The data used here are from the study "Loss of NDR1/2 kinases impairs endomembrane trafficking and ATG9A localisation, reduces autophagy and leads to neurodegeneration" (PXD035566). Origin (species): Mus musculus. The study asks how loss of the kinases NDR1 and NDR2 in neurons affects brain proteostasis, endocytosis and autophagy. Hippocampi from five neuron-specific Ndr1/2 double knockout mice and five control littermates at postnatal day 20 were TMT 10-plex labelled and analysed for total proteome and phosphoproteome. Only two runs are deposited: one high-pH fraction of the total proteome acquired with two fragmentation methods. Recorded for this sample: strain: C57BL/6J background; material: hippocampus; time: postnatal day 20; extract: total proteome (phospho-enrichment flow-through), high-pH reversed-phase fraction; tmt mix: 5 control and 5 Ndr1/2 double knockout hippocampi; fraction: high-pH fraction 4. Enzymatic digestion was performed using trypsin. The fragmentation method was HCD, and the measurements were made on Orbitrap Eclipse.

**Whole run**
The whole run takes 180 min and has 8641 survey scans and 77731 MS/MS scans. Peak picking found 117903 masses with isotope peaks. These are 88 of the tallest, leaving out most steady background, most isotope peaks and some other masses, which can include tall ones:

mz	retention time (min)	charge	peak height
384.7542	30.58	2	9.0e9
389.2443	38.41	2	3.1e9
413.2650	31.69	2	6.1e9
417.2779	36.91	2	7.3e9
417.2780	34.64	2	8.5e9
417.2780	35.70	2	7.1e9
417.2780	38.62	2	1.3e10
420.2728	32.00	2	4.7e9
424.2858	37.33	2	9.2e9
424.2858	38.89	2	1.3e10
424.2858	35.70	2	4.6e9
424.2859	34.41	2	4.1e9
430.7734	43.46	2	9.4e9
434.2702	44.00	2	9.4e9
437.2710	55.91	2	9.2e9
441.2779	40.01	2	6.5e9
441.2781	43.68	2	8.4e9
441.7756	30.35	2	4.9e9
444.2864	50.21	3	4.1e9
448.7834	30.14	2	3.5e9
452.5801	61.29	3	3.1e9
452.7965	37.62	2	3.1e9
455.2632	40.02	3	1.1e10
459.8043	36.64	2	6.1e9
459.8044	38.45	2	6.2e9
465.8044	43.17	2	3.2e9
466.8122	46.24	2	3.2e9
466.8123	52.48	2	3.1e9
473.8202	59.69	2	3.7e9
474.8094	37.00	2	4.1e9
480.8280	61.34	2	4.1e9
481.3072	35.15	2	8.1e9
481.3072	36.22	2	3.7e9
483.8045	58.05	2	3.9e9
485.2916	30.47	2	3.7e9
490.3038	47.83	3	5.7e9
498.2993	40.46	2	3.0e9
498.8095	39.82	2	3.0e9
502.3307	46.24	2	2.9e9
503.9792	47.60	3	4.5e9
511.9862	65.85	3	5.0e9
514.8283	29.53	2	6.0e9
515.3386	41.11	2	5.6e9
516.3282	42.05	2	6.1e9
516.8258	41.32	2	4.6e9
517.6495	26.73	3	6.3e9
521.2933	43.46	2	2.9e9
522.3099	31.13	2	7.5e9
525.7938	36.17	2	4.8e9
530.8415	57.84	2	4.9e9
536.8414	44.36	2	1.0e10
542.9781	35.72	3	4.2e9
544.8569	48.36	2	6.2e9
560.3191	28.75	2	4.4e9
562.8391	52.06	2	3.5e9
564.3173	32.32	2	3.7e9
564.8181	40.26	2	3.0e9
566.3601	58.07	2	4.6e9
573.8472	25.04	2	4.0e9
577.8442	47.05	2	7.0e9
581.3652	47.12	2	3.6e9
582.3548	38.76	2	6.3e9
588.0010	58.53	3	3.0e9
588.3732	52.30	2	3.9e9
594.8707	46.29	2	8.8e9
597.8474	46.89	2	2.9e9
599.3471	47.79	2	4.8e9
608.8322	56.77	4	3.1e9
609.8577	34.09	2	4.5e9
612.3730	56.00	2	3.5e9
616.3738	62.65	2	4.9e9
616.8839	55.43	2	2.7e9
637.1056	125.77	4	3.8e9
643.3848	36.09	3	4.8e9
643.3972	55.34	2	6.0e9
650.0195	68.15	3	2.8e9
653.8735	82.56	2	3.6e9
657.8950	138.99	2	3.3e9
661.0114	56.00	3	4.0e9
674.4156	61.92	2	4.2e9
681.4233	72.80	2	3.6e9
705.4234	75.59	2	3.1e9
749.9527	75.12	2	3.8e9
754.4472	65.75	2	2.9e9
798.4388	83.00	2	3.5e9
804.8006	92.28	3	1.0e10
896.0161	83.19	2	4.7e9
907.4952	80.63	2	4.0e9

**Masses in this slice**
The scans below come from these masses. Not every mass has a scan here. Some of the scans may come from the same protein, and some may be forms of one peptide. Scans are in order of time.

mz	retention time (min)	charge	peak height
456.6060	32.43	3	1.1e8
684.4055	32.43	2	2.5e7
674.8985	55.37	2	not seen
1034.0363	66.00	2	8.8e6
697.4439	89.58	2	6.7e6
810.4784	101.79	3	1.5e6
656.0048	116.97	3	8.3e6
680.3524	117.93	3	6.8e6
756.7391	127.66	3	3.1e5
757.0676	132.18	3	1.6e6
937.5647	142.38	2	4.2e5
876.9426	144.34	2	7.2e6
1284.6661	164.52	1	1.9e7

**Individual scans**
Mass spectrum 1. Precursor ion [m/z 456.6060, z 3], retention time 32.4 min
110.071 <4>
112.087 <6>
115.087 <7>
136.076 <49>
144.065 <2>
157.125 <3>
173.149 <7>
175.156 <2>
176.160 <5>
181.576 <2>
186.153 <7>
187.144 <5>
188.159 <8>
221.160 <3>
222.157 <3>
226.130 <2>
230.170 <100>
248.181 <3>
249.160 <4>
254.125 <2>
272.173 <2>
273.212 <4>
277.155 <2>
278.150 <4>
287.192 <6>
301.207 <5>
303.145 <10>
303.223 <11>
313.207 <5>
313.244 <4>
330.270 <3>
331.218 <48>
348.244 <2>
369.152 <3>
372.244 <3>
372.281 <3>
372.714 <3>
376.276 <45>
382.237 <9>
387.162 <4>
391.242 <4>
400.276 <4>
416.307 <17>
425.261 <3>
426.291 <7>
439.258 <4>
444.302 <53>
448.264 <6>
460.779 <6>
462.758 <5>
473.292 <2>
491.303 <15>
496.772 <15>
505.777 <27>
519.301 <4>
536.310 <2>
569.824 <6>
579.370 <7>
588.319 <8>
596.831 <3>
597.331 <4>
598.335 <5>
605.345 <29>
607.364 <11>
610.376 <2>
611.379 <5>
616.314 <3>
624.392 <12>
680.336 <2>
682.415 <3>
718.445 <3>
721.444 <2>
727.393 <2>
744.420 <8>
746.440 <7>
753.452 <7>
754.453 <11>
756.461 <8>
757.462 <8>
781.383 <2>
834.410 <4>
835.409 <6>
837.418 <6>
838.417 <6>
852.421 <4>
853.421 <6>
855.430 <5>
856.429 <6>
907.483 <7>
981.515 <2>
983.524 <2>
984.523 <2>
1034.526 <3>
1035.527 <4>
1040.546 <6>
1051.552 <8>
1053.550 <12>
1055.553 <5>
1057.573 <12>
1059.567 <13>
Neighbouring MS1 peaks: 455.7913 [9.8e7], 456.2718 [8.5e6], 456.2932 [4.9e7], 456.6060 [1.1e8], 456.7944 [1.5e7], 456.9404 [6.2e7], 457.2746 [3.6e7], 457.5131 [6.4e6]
Fragment annotation: y1 +K(tmt) 376.28, y2 +D 491.30, y3 +N 605.35, y5^2 +YR 462.76, y6^2 +I 519.30, b1 +(tmt)-T 331.22, b2 +I 444.30, b3 +Y 607.36, b4^2 +R 382.24, b5^2 +N 439.26, b6^2 +D 496.77, y2-18 473.29, y3-17 588.32, y4-17 744.42, y4-17^2 372.71, y5-17 907.48, b2-18 426.29, b4-17 746.44, a1 303.22, a2 416.31, a3 579.37, int(IY-28) 249.16, int(IY) 277.16, immonium R-17 112.09, immonium Y 136.08, tag ion 230.17
Proposed peptide: (tmt)-TIYRNDK(tmt)
How sure: 0.99

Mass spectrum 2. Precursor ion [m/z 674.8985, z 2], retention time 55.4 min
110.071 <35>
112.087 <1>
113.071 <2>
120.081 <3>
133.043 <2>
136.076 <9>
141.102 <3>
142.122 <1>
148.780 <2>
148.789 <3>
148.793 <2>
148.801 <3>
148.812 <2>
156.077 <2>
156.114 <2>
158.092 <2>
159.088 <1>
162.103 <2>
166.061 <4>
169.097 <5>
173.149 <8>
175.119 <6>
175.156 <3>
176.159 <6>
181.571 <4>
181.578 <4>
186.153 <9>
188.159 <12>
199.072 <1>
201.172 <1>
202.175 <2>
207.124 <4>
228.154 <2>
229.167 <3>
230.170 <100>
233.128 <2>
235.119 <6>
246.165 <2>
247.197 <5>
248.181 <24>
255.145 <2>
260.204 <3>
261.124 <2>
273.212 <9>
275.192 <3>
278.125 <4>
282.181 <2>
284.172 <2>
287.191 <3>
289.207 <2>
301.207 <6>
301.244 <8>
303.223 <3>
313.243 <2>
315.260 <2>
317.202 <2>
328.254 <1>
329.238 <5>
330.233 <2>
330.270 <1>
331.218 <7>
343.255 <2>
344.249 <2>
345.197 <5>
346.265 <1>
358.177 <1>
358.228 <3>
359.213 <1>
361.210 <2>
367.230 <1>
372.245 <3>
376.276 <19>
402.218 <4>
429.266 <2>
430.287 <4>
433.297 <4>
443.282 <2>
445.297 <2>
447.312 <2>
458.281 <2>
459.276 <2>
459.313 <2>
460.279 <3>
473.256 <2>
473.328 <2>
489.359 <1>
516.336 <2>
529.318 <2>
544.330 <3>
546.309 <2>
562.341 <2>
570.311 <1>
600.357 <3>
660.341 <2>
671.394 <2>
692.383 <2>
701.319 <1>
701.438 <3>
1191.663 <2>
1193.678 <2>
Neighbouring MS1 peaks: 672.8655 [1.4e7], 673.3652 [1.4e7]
Fragment annotation: none made
Proposed peptide: unidentified

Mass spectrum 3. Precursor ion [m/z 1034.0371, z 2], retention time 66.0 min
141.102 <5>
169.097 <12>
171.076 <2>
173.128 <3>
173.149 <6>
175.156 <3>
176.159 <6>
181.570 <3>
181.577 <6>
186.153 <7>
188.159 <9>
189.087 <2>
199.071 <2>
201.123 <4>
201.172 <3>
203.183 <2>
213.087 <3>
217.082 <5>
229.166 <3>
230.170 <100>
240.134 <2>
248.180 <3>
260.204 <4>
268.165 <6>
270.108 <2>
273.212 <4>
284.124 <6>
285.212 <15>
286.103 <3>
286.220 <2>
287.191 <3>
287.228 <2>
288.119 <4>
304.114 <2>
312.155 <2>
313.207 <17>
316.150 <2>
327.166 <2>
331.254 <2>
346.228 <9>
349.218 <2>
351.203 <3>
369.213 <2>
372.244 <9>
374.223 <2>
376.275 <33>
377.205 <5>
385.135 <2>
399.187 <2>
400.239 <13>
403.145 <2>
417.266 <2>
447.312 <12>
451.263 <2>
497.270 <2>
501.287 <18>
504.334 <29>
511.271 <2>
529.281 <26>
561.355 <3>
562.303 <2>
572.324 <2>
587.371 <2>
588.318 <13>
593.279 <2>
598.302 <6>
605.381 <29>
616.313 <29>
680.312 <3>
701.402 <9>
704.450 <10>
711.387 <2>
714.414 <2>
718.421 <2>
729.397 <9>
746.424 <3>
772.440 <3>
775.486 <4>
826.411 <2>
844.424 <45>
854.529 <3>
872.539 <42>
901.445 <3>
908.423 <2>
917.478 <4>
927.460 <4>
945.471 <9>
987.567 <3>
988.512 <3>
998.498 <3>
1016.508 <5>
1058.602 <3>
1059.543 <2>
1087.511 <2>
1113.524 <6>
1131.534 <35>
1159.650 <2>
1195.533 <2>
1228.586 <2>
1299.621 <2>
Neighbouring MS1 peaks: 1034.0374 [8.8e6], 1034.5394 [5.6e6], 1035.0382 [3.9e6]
Fragment annotation: y1 +K(tmt) 376.28, y2 +A 447.31, y3 +G 504.33, y4 +T 605.38, y5 +V 704.45, y6 +A 775.49, y7 +P 872.54, y8 +D 987.57, y9 +A 1058.60, y10 +T 1159.65, b1 +(tmt)-M(ox) 377.21, b3 +SE 593.28, b4 +S 680.31, b6 +LD 908.42, b9 +TAD 1195.53, y4-18 587.37, y7-18 854.53, b2-64 400.24, b3-64 529.28, b4-64 616.31, b5-64 729.40, b6-64 844.42, b7-64 945.47, b8-64 1016.51, b9-64 1131.53, b10-64 1228.59, b11-64 1299.62, int(PAV) 268.17, int(DTA-18) 270.11, int(ADP) 284.12, int(SES-18) 286.10, int(DTA) 288.12, int(SES) 304.11, int(SLD) 316.15, int(PAVT) 369.21, int(DTAD) 403.15, int(PAVTGA) 497.27, tag ion 230.17
Proposed peptide: (tmt)-M(ox)SESLDTADPAVTGAK(tmt)
How sure: 0.99

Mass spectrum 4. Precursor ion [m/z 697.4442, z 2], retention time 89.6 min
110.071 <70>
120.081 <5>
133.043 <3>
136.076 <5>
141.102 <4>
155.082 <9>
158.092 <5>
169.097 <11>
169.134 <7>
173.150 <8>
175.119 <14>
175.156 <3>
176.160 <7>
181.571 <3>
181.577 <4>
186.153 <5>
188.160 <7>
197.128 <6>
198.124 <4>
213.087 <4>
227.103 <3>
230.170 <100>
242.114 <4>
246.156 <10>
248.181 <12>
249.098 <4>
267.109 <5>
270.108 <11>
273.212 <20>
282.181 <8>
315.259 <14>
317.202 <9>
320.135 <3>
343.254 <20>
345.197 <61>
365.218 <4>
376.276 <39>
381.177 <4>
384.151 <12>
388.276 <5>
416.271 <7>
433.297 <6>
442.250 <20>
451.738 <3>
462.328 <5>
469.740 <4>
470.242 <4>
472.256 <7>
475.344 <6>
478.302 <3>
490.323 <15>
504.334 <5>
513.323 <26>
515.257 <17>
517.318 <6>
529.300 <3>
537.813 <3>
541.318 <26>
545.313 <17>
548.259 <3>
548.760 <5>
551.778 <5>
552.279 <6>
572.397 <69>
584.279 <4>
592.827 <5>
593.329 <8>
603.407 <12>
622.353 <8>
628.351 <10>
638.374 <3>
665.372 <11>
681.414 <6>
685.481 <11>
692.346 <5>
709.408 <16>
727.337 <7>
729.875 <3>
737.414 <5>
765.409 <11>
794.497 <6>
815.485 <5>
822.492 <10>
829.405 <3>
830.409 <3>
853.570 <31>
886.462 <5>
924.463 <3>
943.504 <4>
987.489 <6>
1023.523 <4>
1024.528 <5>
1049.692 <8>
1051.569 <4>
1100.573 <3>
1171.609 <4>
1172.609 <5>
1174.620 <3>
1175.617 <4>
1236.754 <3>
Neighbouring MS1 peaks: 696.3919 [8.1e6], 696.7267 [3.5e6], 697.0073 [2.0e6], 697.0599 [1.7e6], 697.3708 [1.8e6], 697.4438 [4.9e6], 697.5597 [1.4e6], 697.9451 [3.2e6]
Fragment annotation: y1 +K(tmt) 376.28, y2 +V 475.34, y3 +P 572.40, y4 +L 685.48, y6 +PA 853.57, y8 +PV 1049.69, b1 +(tmt)-D 345.20, b2 +P 442.25, b3 +V 541.32, b4 +P 638.37, b5 +A 709.41, b6 +L 822.49, a1 317.20, a3 513.32, a5 681.41, a6 794.50, int(PAL) 282.18, int(PVPA) 365.22, int(PVPAL) 478.30, tag ion 230.17
Proposed peptide: (tmt)-DPVPALPVK(tmt)
How sure: 0.99

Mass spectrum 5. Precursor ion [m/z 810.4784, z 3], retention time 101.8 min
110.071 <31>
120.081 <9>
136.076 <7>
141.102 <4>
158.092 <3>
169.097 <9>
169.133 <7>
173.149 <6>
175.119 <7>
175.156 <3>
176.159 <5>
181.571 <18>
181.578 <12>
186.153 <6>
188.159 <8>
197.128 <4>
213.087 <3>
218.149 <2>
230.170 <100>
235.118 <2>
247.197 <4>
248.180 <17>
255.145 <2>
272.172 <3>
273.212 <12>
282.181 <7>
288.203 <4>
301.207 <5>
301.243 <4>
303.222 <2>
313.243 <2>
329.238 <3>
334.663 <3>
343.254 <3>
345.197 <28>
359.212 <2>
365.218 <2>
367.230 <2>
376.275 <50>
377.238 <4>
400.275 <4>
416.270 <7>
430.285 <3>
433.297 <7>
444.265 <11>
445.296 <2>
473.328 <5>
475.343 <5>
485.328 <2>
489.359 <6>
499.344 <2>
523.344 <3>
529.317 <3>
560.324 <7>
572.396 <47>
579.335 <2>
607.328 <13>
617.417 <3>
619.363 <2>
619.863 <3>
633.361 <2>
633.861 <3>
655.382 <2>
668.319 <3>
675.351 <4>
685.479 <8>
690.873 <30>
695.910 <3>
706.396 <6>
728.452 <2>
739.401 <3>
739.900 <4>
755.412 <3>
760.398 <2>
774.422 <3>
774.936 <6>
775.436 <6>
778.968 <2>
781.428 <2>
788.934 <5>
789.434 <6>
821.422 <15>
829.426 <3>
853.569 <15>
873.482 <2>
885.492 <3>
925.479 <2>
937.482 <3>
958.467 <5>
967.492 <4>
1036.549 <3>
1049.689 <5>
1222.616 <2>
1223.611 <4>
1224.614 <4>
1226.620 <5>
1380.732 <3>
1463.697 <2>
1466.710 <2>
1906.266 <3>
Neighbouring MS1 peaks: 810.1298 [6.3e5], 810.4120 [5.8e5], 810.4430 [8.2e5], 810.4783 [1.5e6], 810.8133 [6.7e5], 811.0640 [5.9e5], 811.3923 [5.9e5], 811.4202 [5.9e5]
Compared with scan 4, the neutral mass is about 1035.54 Da heavier. Shared peaks include scan 4's b1, y1, y2, y3, y4, y6 and y8.
Fragment annotation: y1 +K(tmt) 376.28, y2 +V 475.34, y3 +P 572.40, y4 +L 685.48, y6 +PA 853.57, y8 +PV 1049.69, b1 +(tmt)-D 345.20, b2 +V 444.27, b3 +Y 607.33, b4 +V 706.40, b5 +D 821.42, b7^2 +SK(tmt) 633.36, b8 +D 1380.73, b8^2 690.87, b9^2 +P 739.40, b10^2 +V 788.93, a2 416.27, a3 579.34, int(PAL) 282.18, int(PVPA) 365.22, int(DSK(tmt)) 560.32, int(DSK(tmt)D) 675.35, immonium Y 136.08, tag ion 230.17, b7^2+i 633.86, b9^2+i 739.90, b10^2+i 789.43
Proposed peptide: (tmt)-DVYVDSK(tmt)DPVPALPVK(tmt)
How sure: 0.99

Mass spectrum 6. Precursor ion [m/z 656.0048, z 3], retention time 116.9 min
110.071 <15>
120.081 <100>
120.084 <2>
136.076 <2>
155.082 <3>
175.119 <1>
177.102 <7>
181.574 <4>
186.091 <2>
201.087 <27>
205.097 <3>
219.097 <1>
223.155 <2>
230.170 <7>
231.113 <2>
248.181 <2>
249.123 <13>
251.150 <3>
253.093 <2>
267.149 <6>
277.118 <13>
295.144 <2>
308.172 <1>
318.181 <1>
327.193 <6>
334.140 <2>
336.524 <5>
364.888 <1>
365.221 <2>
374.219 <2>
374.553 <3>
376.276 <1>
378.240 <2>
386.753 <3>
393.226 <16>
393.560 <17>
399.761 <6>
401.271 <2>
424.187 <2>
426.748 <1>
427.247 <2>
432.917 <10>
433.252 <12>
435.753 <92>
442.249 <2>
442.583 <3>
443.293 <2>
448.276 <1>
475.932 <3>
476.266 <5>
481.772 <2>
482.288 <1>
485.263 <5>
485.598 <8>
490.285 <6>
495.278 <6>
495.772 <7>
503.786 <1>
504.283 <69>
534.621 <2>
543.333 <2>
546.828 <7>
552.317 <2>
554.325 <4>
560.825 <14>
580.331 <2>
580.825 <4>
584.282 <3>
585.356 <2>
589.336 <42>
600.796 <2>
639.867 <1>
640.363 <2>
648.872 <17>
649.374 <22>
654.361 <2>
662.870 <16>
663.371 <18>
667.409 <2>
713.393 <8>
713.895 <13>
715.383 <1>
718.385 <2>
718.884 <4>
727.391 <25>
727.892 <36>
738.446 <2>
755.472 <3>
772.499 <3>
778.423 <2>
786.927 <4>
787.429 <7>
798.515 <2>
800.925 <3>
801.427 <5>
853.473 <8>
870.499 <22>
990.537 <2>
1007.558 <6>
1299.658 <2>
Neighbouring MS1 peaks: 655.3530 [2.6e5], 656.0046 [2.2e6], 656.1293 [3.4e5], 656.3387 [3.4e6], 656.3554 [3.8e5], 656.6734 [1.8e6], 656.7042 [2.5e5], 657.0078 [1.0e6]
Fragment annotation: y2 +EA 219.10, b2 +(tmt)-GR 443.29, b5 +QLA 755.47, b5^2 378.24, b6 +D 870.50, b6^2 435.75, b7 +H 1007.56, b7^2 504.28, b8^2 +L 560.83, b9^2 +G 589.34, b10^2 +F 662.87, b11^2 +E 727.39, b12^2 +F 800.93, y2-18 201.09, b3-17 554.33, b4-17 667.41, b5-17 738.45, b6-17 853.47, b6-18^2 426.75, b7-17 990.54, b7-18^2 495.28, b7-17^2 495.77, b8-17^2 552.32, b9-18^2 580.33, b9-17^2 580.83, b10-17^2 654.36, b11-18^2 718.39, b11-17^2 718.88, int(GF-28) 177.10, int(GF) 205.10, int(HL-28) 223.16, int(FE-28) 249.12, int(HL) 251.15, int(DH) 253.09, int(FF-28) 267.15, int(FE) 277.12, int(FF) 295.14, int(HLG) 308.17, int(LGF) 318.18, int(GFE) 334.14, int(FEF) 424.19, immonium H 110.07, immonium F 120.08, tag ion 230.17, b10^2+i 663.37, b11^2+i 727.89
Proposed peptide: (tmt)-GRQLADHLGFEFFEA
How sure: 0.99

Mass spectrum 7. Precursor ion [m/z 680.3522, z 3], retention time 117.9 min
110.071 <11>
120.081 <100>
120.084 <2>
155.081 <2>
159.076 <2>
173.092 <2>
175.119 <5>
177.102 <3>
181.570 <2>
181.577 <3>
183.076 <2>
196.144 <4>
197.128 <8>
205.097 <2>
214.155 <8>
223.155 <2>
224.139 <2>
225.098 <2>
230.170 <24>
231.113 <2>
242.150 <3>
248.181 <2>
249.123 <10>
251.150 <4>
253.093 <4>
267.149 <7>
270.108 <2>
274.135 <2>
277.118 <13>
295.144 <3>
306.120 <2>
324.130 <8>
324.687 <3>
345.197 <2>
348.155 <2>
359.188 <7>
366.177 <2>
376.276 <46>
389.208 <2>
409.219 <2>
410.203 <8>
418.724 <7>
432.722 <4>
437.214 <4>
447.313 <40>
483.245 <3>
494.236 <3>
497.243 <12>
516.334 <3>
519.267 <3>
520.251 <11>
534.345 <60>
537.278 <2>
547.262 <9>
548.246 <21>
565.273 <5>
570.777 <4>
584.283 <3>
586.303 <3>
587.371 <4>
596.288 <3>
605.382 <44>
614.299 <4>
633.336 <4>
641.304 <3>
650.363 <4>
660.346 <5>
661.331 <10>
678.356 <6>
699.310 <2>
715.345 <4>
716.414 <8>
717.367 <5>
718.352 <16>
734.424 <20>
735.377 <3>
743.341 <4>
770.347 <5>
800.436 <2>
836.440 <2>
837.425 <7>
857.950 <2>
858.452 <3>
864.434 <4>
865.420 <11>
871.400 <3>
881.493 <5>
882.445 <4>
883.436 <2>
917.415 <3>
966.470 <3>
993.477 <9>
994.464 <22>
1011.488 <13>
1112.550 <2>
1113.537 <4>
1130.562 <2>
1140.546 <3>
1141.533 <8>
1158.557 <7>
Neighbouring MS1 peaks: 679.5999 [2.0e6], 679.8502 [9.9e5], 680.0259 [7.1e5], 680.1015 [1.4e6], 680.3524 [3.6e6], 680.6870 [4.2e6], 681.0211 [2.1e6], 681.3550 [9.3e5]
Fragment annotation: y1 +K(tmt) 376.28, y2 +A 447.31, y3 +S 534.35, y4 +A 605.38, y5 +E 734.42, y6 +F 881.49, b2 +QL 242.15, b5 +ADH 565.27, b6 +L 678.36, b7 +G 735.38, b8 +F 882.45, b9 +E 1011.49, b10 +F 1158.56, y3-18 516.33, y4-18 587.37, y5-18 716.41, b2-18 224.14, b4-18 410.20, b5-18 547.26, b5-17 548.25, b5-18^2 274.14, b6-18 660.35, b6-17 661.33, b7-18 717.37, b7-17 718.35, b7-18^2 359.19, b8-18 864.43, b8-17 865.42, b8-18^2 432.72, b9-18 993.48, b9-17 994.46, b9-18^2 497.24, b10-18 1140.55, b10-17 1141.53, b10-18^2 570.78, a2 214.16, a5 537.28, a6 650.36, a10 1130.56, int(AS) 159.08, int(GF-28) 177.10, int(GF) 205.10, int(HL-28) 223.16, int(DH-28) 225.10, int(FE-28) 249.12, int(HL) 251.15, int(DH) 253.09, int(FF-28) 267.15, int(FE) 277.12, int(FF) 295.14, int(ADH) 324.13, int(FEA) 348.16, int(DHL) 366.18, int(LADH) 437.21, immonium H 110.07, immonium F 120.08, tag ion 230.17
Proposed peptide: QLADHLGFEFFEASAK(tmt)
How sure: 0.99

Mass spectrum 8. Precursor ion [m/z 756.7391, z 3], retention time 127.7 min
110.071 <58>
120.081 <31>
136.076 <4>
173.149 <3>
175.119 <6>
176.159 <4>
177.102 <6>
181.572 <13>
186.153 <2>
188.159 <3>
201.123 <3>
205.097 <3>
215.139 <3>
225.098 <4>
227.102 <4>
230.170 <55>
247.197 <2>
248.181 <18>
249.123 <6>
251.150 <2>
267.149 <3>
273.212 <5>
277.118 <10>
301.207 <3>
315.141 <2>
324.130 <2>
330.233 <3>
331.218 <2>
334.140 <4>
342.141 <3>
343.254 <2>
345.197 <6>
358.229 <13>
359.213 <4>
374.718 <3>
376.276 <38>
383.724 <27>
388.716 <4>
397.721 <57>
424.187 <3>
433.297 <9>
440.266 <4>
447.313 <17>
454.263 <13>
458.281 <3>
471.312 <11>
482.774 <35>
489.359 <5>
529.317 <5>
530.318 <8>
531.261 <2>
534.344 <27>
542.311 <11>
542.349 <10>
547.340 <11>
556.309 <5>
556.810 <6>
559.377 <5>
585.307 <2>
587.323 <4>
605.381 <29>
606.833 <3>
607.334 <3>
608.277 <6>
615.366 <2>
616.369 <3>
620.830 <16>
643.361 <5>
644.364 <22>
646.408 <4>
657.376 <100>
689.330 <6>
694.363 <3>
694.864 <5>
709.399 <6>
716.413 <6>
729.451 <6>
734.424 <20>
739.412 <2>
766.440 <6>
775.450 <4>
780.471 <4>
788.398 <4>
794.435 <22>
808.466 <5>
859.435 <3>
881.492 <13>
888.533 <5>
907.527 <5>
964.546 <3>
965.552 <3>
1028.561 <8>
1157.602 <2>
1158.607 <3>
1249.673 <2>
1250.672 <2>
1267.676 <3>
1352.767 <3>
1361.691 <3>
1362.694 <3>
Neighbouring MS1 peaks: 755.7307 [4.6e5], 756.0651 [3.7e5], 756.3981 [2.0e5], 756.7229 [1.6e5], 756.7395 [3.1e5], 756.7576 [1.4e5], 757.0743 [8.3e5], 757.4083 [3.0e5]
Against scan 7, this peptide measures about 229.16 Da heavier. Shared peaks include scan 7's y1, y2, y3, y4, y5 and y6. Shifted by that mass: scan 7's b2 to 471.31, b5 to 794.44, b6 to 907.53, b7 to 964.55.
Fragment annotation: y1 +K(tmt) 376.28, y2 +A 447.31, y3 +S 534.34, y4 +A 605.38, y5 +E 734.42, y6 +F 881.49, y7 +F 1028.56, y8 +E 1157.60, y10 +GF 1361.69, b1 +(tmt)-Q 358.23, b2 +L 471.31, b3 +A 542.35, b4 +D 657.38, b5 +H 794.44, b5^2 397.72, b6 +L 907.53, b6^2 454.26, b7 +G 964.55, b7^2 482.77, b8^2 +F 556.31, b9^2 +E 620.83, b10^2 +F 694.36, y5-18 716.41, b5-18^2 388.72, a1 330.23, a5 766.44, int(GF-28) 177.10, int(GF) 205.10, int(FE-28) 249.12, int(HL) 251.15, int(FE) 277.12, int(ADH) 324.13, int(GFE) 334.14, int(FEF) 424.19, immonium H 110.07, immonium F 120.08, tag ion 230.17, b8^2+i 556.81, b10^2+i 694.86, b7+i 965.55, y8+i 1158.61, y10+i 1362.69
Proposed peptide: (tmt)-QLADHLGFEFFEASAK(tmt)
How sure: 0.99

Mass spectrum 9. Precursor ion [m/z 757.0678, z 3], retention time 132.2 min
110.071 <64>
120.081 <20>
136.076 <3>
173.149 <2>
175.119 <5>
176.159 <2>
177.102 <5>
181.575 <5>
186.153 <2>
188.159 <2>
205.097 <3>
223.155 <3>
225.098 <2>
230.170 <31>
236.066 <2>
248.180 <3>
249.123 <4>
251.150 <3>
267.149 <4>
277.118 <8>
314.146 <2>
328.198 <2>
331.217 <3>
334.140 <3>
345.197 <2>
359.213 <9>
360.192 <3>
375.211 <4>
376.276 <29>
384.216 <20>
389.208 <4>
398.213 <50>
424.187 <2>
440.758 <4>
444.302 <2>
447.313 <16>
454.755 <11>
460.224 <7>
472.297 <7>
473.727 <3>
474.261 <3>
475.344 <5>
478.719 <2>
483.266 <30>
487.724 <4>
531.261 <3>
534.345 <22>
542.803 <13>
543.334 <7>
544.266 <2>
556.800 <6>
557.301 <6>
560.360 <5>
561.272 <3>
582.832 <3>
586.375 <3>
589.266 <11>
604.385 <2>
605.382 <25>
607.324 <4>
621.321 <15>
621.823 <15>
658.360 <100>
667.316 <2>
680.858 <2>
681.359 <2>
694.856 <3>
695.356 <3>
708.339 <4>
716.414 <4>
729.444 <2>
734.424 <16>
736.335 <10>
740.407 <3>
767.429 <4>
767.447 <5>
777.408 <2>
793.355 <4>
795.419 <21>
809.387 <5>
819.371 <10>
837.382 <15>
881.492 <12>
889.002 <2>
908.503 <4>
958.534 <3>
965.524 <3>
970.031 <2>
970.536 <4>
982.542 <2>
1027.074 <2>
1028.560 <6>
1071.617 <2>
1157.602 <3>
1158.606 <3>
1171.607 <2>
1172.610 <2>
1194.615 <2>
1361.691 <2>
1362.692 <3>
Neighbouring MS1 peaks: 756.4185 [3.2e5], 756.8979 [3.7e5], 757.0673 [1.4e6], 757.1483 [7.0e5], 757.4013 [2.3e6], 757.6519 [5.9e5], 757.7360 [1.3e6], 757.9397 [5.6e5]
Relative to scan 8, the neutral mass is about 0.99 Da heavier. Shared peaks include that scan's y2, y3, y4, y5, y6, y7, y8 and y10. Shifted by that mass: that scan's b1 to 359.21, b2 to 472.30, b3 to 543.33, b4 to 658.36, b5 to 795.42.
Fragment annotation: y1 +K(tmt) 376.28, y2 +A 447.31, y3 +S 534.35, y4 +A 605.38, y5 +E 734.42, y6 +F 881.49, y7 +F 1028.56, y8 +E 1157.60, y10 +GF 1361.69, b1 +(tmt)-Q(deam) 359.21, b2 +L 472.30, b3 +A 543.33, b4 +D 658.36, b5 +H 795.42, b5^2 398.21, b6 +L 908.50, b6^2 454.76, b7 +G 965.52, b7^2 483.27, b8^2 +F 556.80, b9^2 +E 621.32, b10^2 +F 694.86, y5-18 716.41, b5-18 777.41, b5-18^2 389.21, b7-18^2 474.26, a1 331.22, a2 444.30, a5 767.43, int(GF-28) 177.10, int(GF) 205.10, int(HL-28) 223.16, int(FE-28) 249.12, int(HL) 251.15, int(FE) 277.12, int(GFE) 334.14, int(FEF) 424.19, immonium H 110.07, immonium F 120.08, tag ion 230.17, b8^2+i 557.30, b9^2+i 621.82, b10^2+i 695.36, y8+i 1158.61, y10+i 1362.69
Proposed peptide: (tmt)-Q(deam)LADHLGFEFFEASAK(tmt)
How sure: 0.99

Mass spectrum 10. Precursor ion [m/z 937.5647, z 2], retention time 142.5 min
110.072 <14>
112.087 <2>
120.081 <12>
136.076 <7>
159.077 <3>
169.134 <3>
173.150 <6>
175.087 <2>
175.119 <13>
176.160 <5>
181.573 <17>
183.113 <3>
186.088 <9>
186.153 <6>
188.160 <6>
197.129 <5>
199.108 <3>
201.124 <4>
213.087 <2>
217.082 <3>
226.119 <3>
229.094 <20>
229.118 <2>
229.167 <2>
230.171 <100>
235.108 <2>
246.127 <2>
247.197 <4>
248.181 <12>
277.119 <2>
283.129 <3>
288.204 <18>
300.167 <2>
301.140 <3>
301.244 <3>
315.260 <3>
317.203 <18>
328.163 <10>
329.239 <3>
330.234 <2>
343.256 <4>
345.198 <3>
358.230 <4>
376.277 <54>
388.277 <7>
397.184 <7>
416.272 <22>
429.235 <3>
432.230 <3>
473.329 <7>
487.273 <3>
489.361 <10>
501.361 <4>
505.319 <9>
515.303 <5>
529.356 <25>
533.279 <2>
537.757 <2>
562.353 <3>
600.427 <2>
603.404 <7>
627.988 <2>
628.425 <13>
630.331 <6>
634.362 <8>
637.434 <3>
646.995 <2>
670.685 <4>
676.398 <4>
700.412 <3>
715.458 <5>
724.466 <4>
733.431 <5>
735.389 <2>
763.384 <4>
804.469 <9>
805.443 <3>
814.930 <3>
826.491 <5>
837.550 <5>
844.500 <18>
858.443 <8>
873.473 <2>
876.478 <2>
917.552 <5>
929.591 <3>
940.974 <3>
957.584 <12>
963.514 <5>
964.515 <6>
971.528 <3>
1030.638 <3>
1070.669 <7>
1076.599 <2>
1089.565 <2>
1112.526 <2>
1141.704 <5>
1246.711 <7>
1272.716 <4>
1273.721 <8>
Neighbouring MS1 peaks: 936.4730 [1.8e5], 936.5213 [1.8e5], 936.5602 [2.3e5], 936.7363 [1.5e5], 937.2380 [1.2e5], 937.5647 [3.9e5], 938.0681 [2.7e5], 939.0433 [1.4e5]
Fragment annotation: y1 +K(tmt) 376.28, y2 +E 505.32, y3 +E 634.36, y4 +V 733.43, y5 +A 804.47, y6 +I 917.55, y7 +I 1030.64, y9 +SE 1246.71, b1 +(tmt)-S 317.20, b2 +V 416.27, b3 +L 529.36, b4 +V 628.43, b5 +S 715.46, b6 +E 844.50, b7 +I 957.58, b8 +I 1070.67, b9 +A 1141.70, b6-18 826.49, a2 388.28, a3 501.36, a4 600.43, a7 929.59, int(LVSE) 429.24, tag ion 230.17
Proposed peptide: (tmt)-SVLVSEIIAVEEK(tmt)
How sure: 0.99

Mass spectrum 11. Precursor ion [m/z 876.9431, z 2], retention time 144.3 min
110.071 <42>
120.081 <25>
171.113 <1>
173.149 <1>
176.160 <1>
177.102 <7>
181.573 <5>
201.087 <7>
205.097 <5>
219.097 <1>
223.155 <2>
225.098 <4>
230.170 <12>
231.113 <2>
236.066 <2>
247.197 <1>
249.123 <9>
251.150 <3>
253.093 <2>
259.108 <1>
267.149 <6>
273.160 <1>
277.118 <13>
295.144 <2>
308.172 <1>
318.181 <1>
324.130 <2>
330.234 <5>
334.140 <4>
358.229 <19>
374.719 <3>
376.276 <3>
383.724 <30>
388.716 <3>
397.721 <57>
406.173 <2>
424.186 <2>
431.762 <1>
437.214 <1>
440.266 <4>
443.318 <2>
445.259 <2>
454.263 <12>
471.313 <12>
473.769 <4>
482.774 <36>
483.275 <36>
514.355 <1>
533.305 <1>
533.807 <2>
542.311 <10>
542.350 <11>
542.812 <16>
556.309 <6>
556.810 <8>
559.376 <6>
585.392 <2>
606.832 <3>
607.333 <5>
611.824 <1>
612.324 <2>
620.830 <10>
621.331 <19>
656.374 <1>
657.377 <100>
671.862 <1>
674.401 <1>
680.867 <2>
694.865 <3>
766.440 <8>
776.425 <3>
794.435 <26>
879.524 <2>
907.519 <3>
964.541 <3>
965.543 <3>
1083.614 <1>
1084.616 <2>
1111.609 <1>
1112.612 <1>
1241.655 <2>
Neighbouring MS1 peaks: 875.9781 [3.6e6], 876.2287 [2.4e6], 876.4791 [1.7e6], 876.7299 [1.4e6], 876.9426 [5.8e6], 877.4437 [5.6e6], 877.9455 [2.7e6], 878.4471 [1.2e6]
Against scan 6, the neutral mass is about 213.12 Da lighter. Shared peaks include that scan's y2. Shifted by that mass, divided by the ion's charge: scan 6's b5 to 542.35 (b3 here), b6 to 657.38 (b4 here), b7 to 794.44 (b5 here), b8^2 to 454.26 (b6^2 here), b9^2 to 482.77 (b7^2 here).
Fragment annotation: y2 +EA 219.10, b1 +(tmt)-Q 358.23, b2 +L 471.31, b3 +A 542.35, b4 +D 657.38, b5 +H 794.44, b6 +L 907.52, b6^2 454.26, b7 +G 964.54, b7^2 482.77, b8 +F 1111.61, b8^2 556.31, b9^2 +E 620.83, y2-18 201.09, b5-18 776.43, b6-18^2 445.26, b7-18^2 473.77, b9-18^2 611.82, a1 330.23, a2 443.32, a3 514.36, a5 766.44, a6 879.52, a8 1083.61, int(LG) 171.11, int(GF-28) 177.10, int(GF) 205.10, int(HL-28) 223.16, int(DH-28) 225.10, int(FE-28) 249.12, int(HL) 251.15, int(DH) 253.09, int(FE-18) 259.11, int(FF-28) 267.15, int(FE) 277.12, int(FF) 295.14, int(HLG) 308.17, int(LGF) 318.18, int(ADH) 324.13, int(GFE) 334.14, int(FEF-18) 406.17, int(FEF) 424.19, int(LADH) 437.21, immonium H 110.07, immonium F 120.08, tag ion 230.17, b7^2+i 483.28, b8^2+i 556.81, b9-18^2+i 612.32, b7+i 965.54, b8+i 1112.61
Proposed peptide: (tmt)-QLADHLGFEFFEA
How sure: 0.99

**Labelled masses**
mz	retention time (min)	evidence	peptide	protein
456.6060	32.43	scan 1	(tmt)-TIYRNDK(tmt)	Rab3a
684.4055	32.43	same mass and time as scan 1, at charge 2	(tmt)-TIYRNDK(tmt)	Rab3a
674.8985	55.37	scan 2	unknown	-
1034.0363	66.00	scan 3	(tmt)-M(ox)SESLDTADPAVTGAK(tmt)	Rab3a
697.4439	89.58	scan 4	(tmt)-DPVPALPVK(tmt)	Ndufaf4
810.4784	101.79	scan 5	(tmt)-DVYVDSK(tmt)DPVPALPVK(tmt)	Ndufaf4
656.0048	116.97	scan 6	(tmt)-GRQLADHLGFEFFEA	Rab3a
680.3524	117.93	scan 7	QLADHLGFEFFEASAK(tmt)	Rab3a
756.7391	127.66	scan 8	(tmt)-QLADHLGFEFFEASAK(tmt)	Rab3a
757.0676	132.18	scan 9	(tmt)-Q(deam)LADHLGFEFFEASAK(tmt)	Rab3a
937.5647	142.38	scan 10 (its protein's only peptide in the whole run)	(tmt)-SVLVSEIIAVEEK(tmt)	Cerk (rests on one peptide)
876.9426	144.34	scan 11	(tmt)-QLADHLGFEFFEA	Rab3a
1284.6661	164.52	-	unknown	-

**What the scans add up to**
- Scans 1, 3, 6, 7, 8, 9 and 11: 5 peptides of Ras-related protein Rab-3A (Rab3a, P63011). These scans cover residues 63-69, 150-167 and 187-202 of its 220 residues.
- Scans 4 and 5: 2 peptides of NADH dehydrogenase [ubiquinone] 1 alpha subcomplex assembly factor 4 (Ndufaf4, Q9D1H6). These scans cover residues 67-82 of its 173 residues.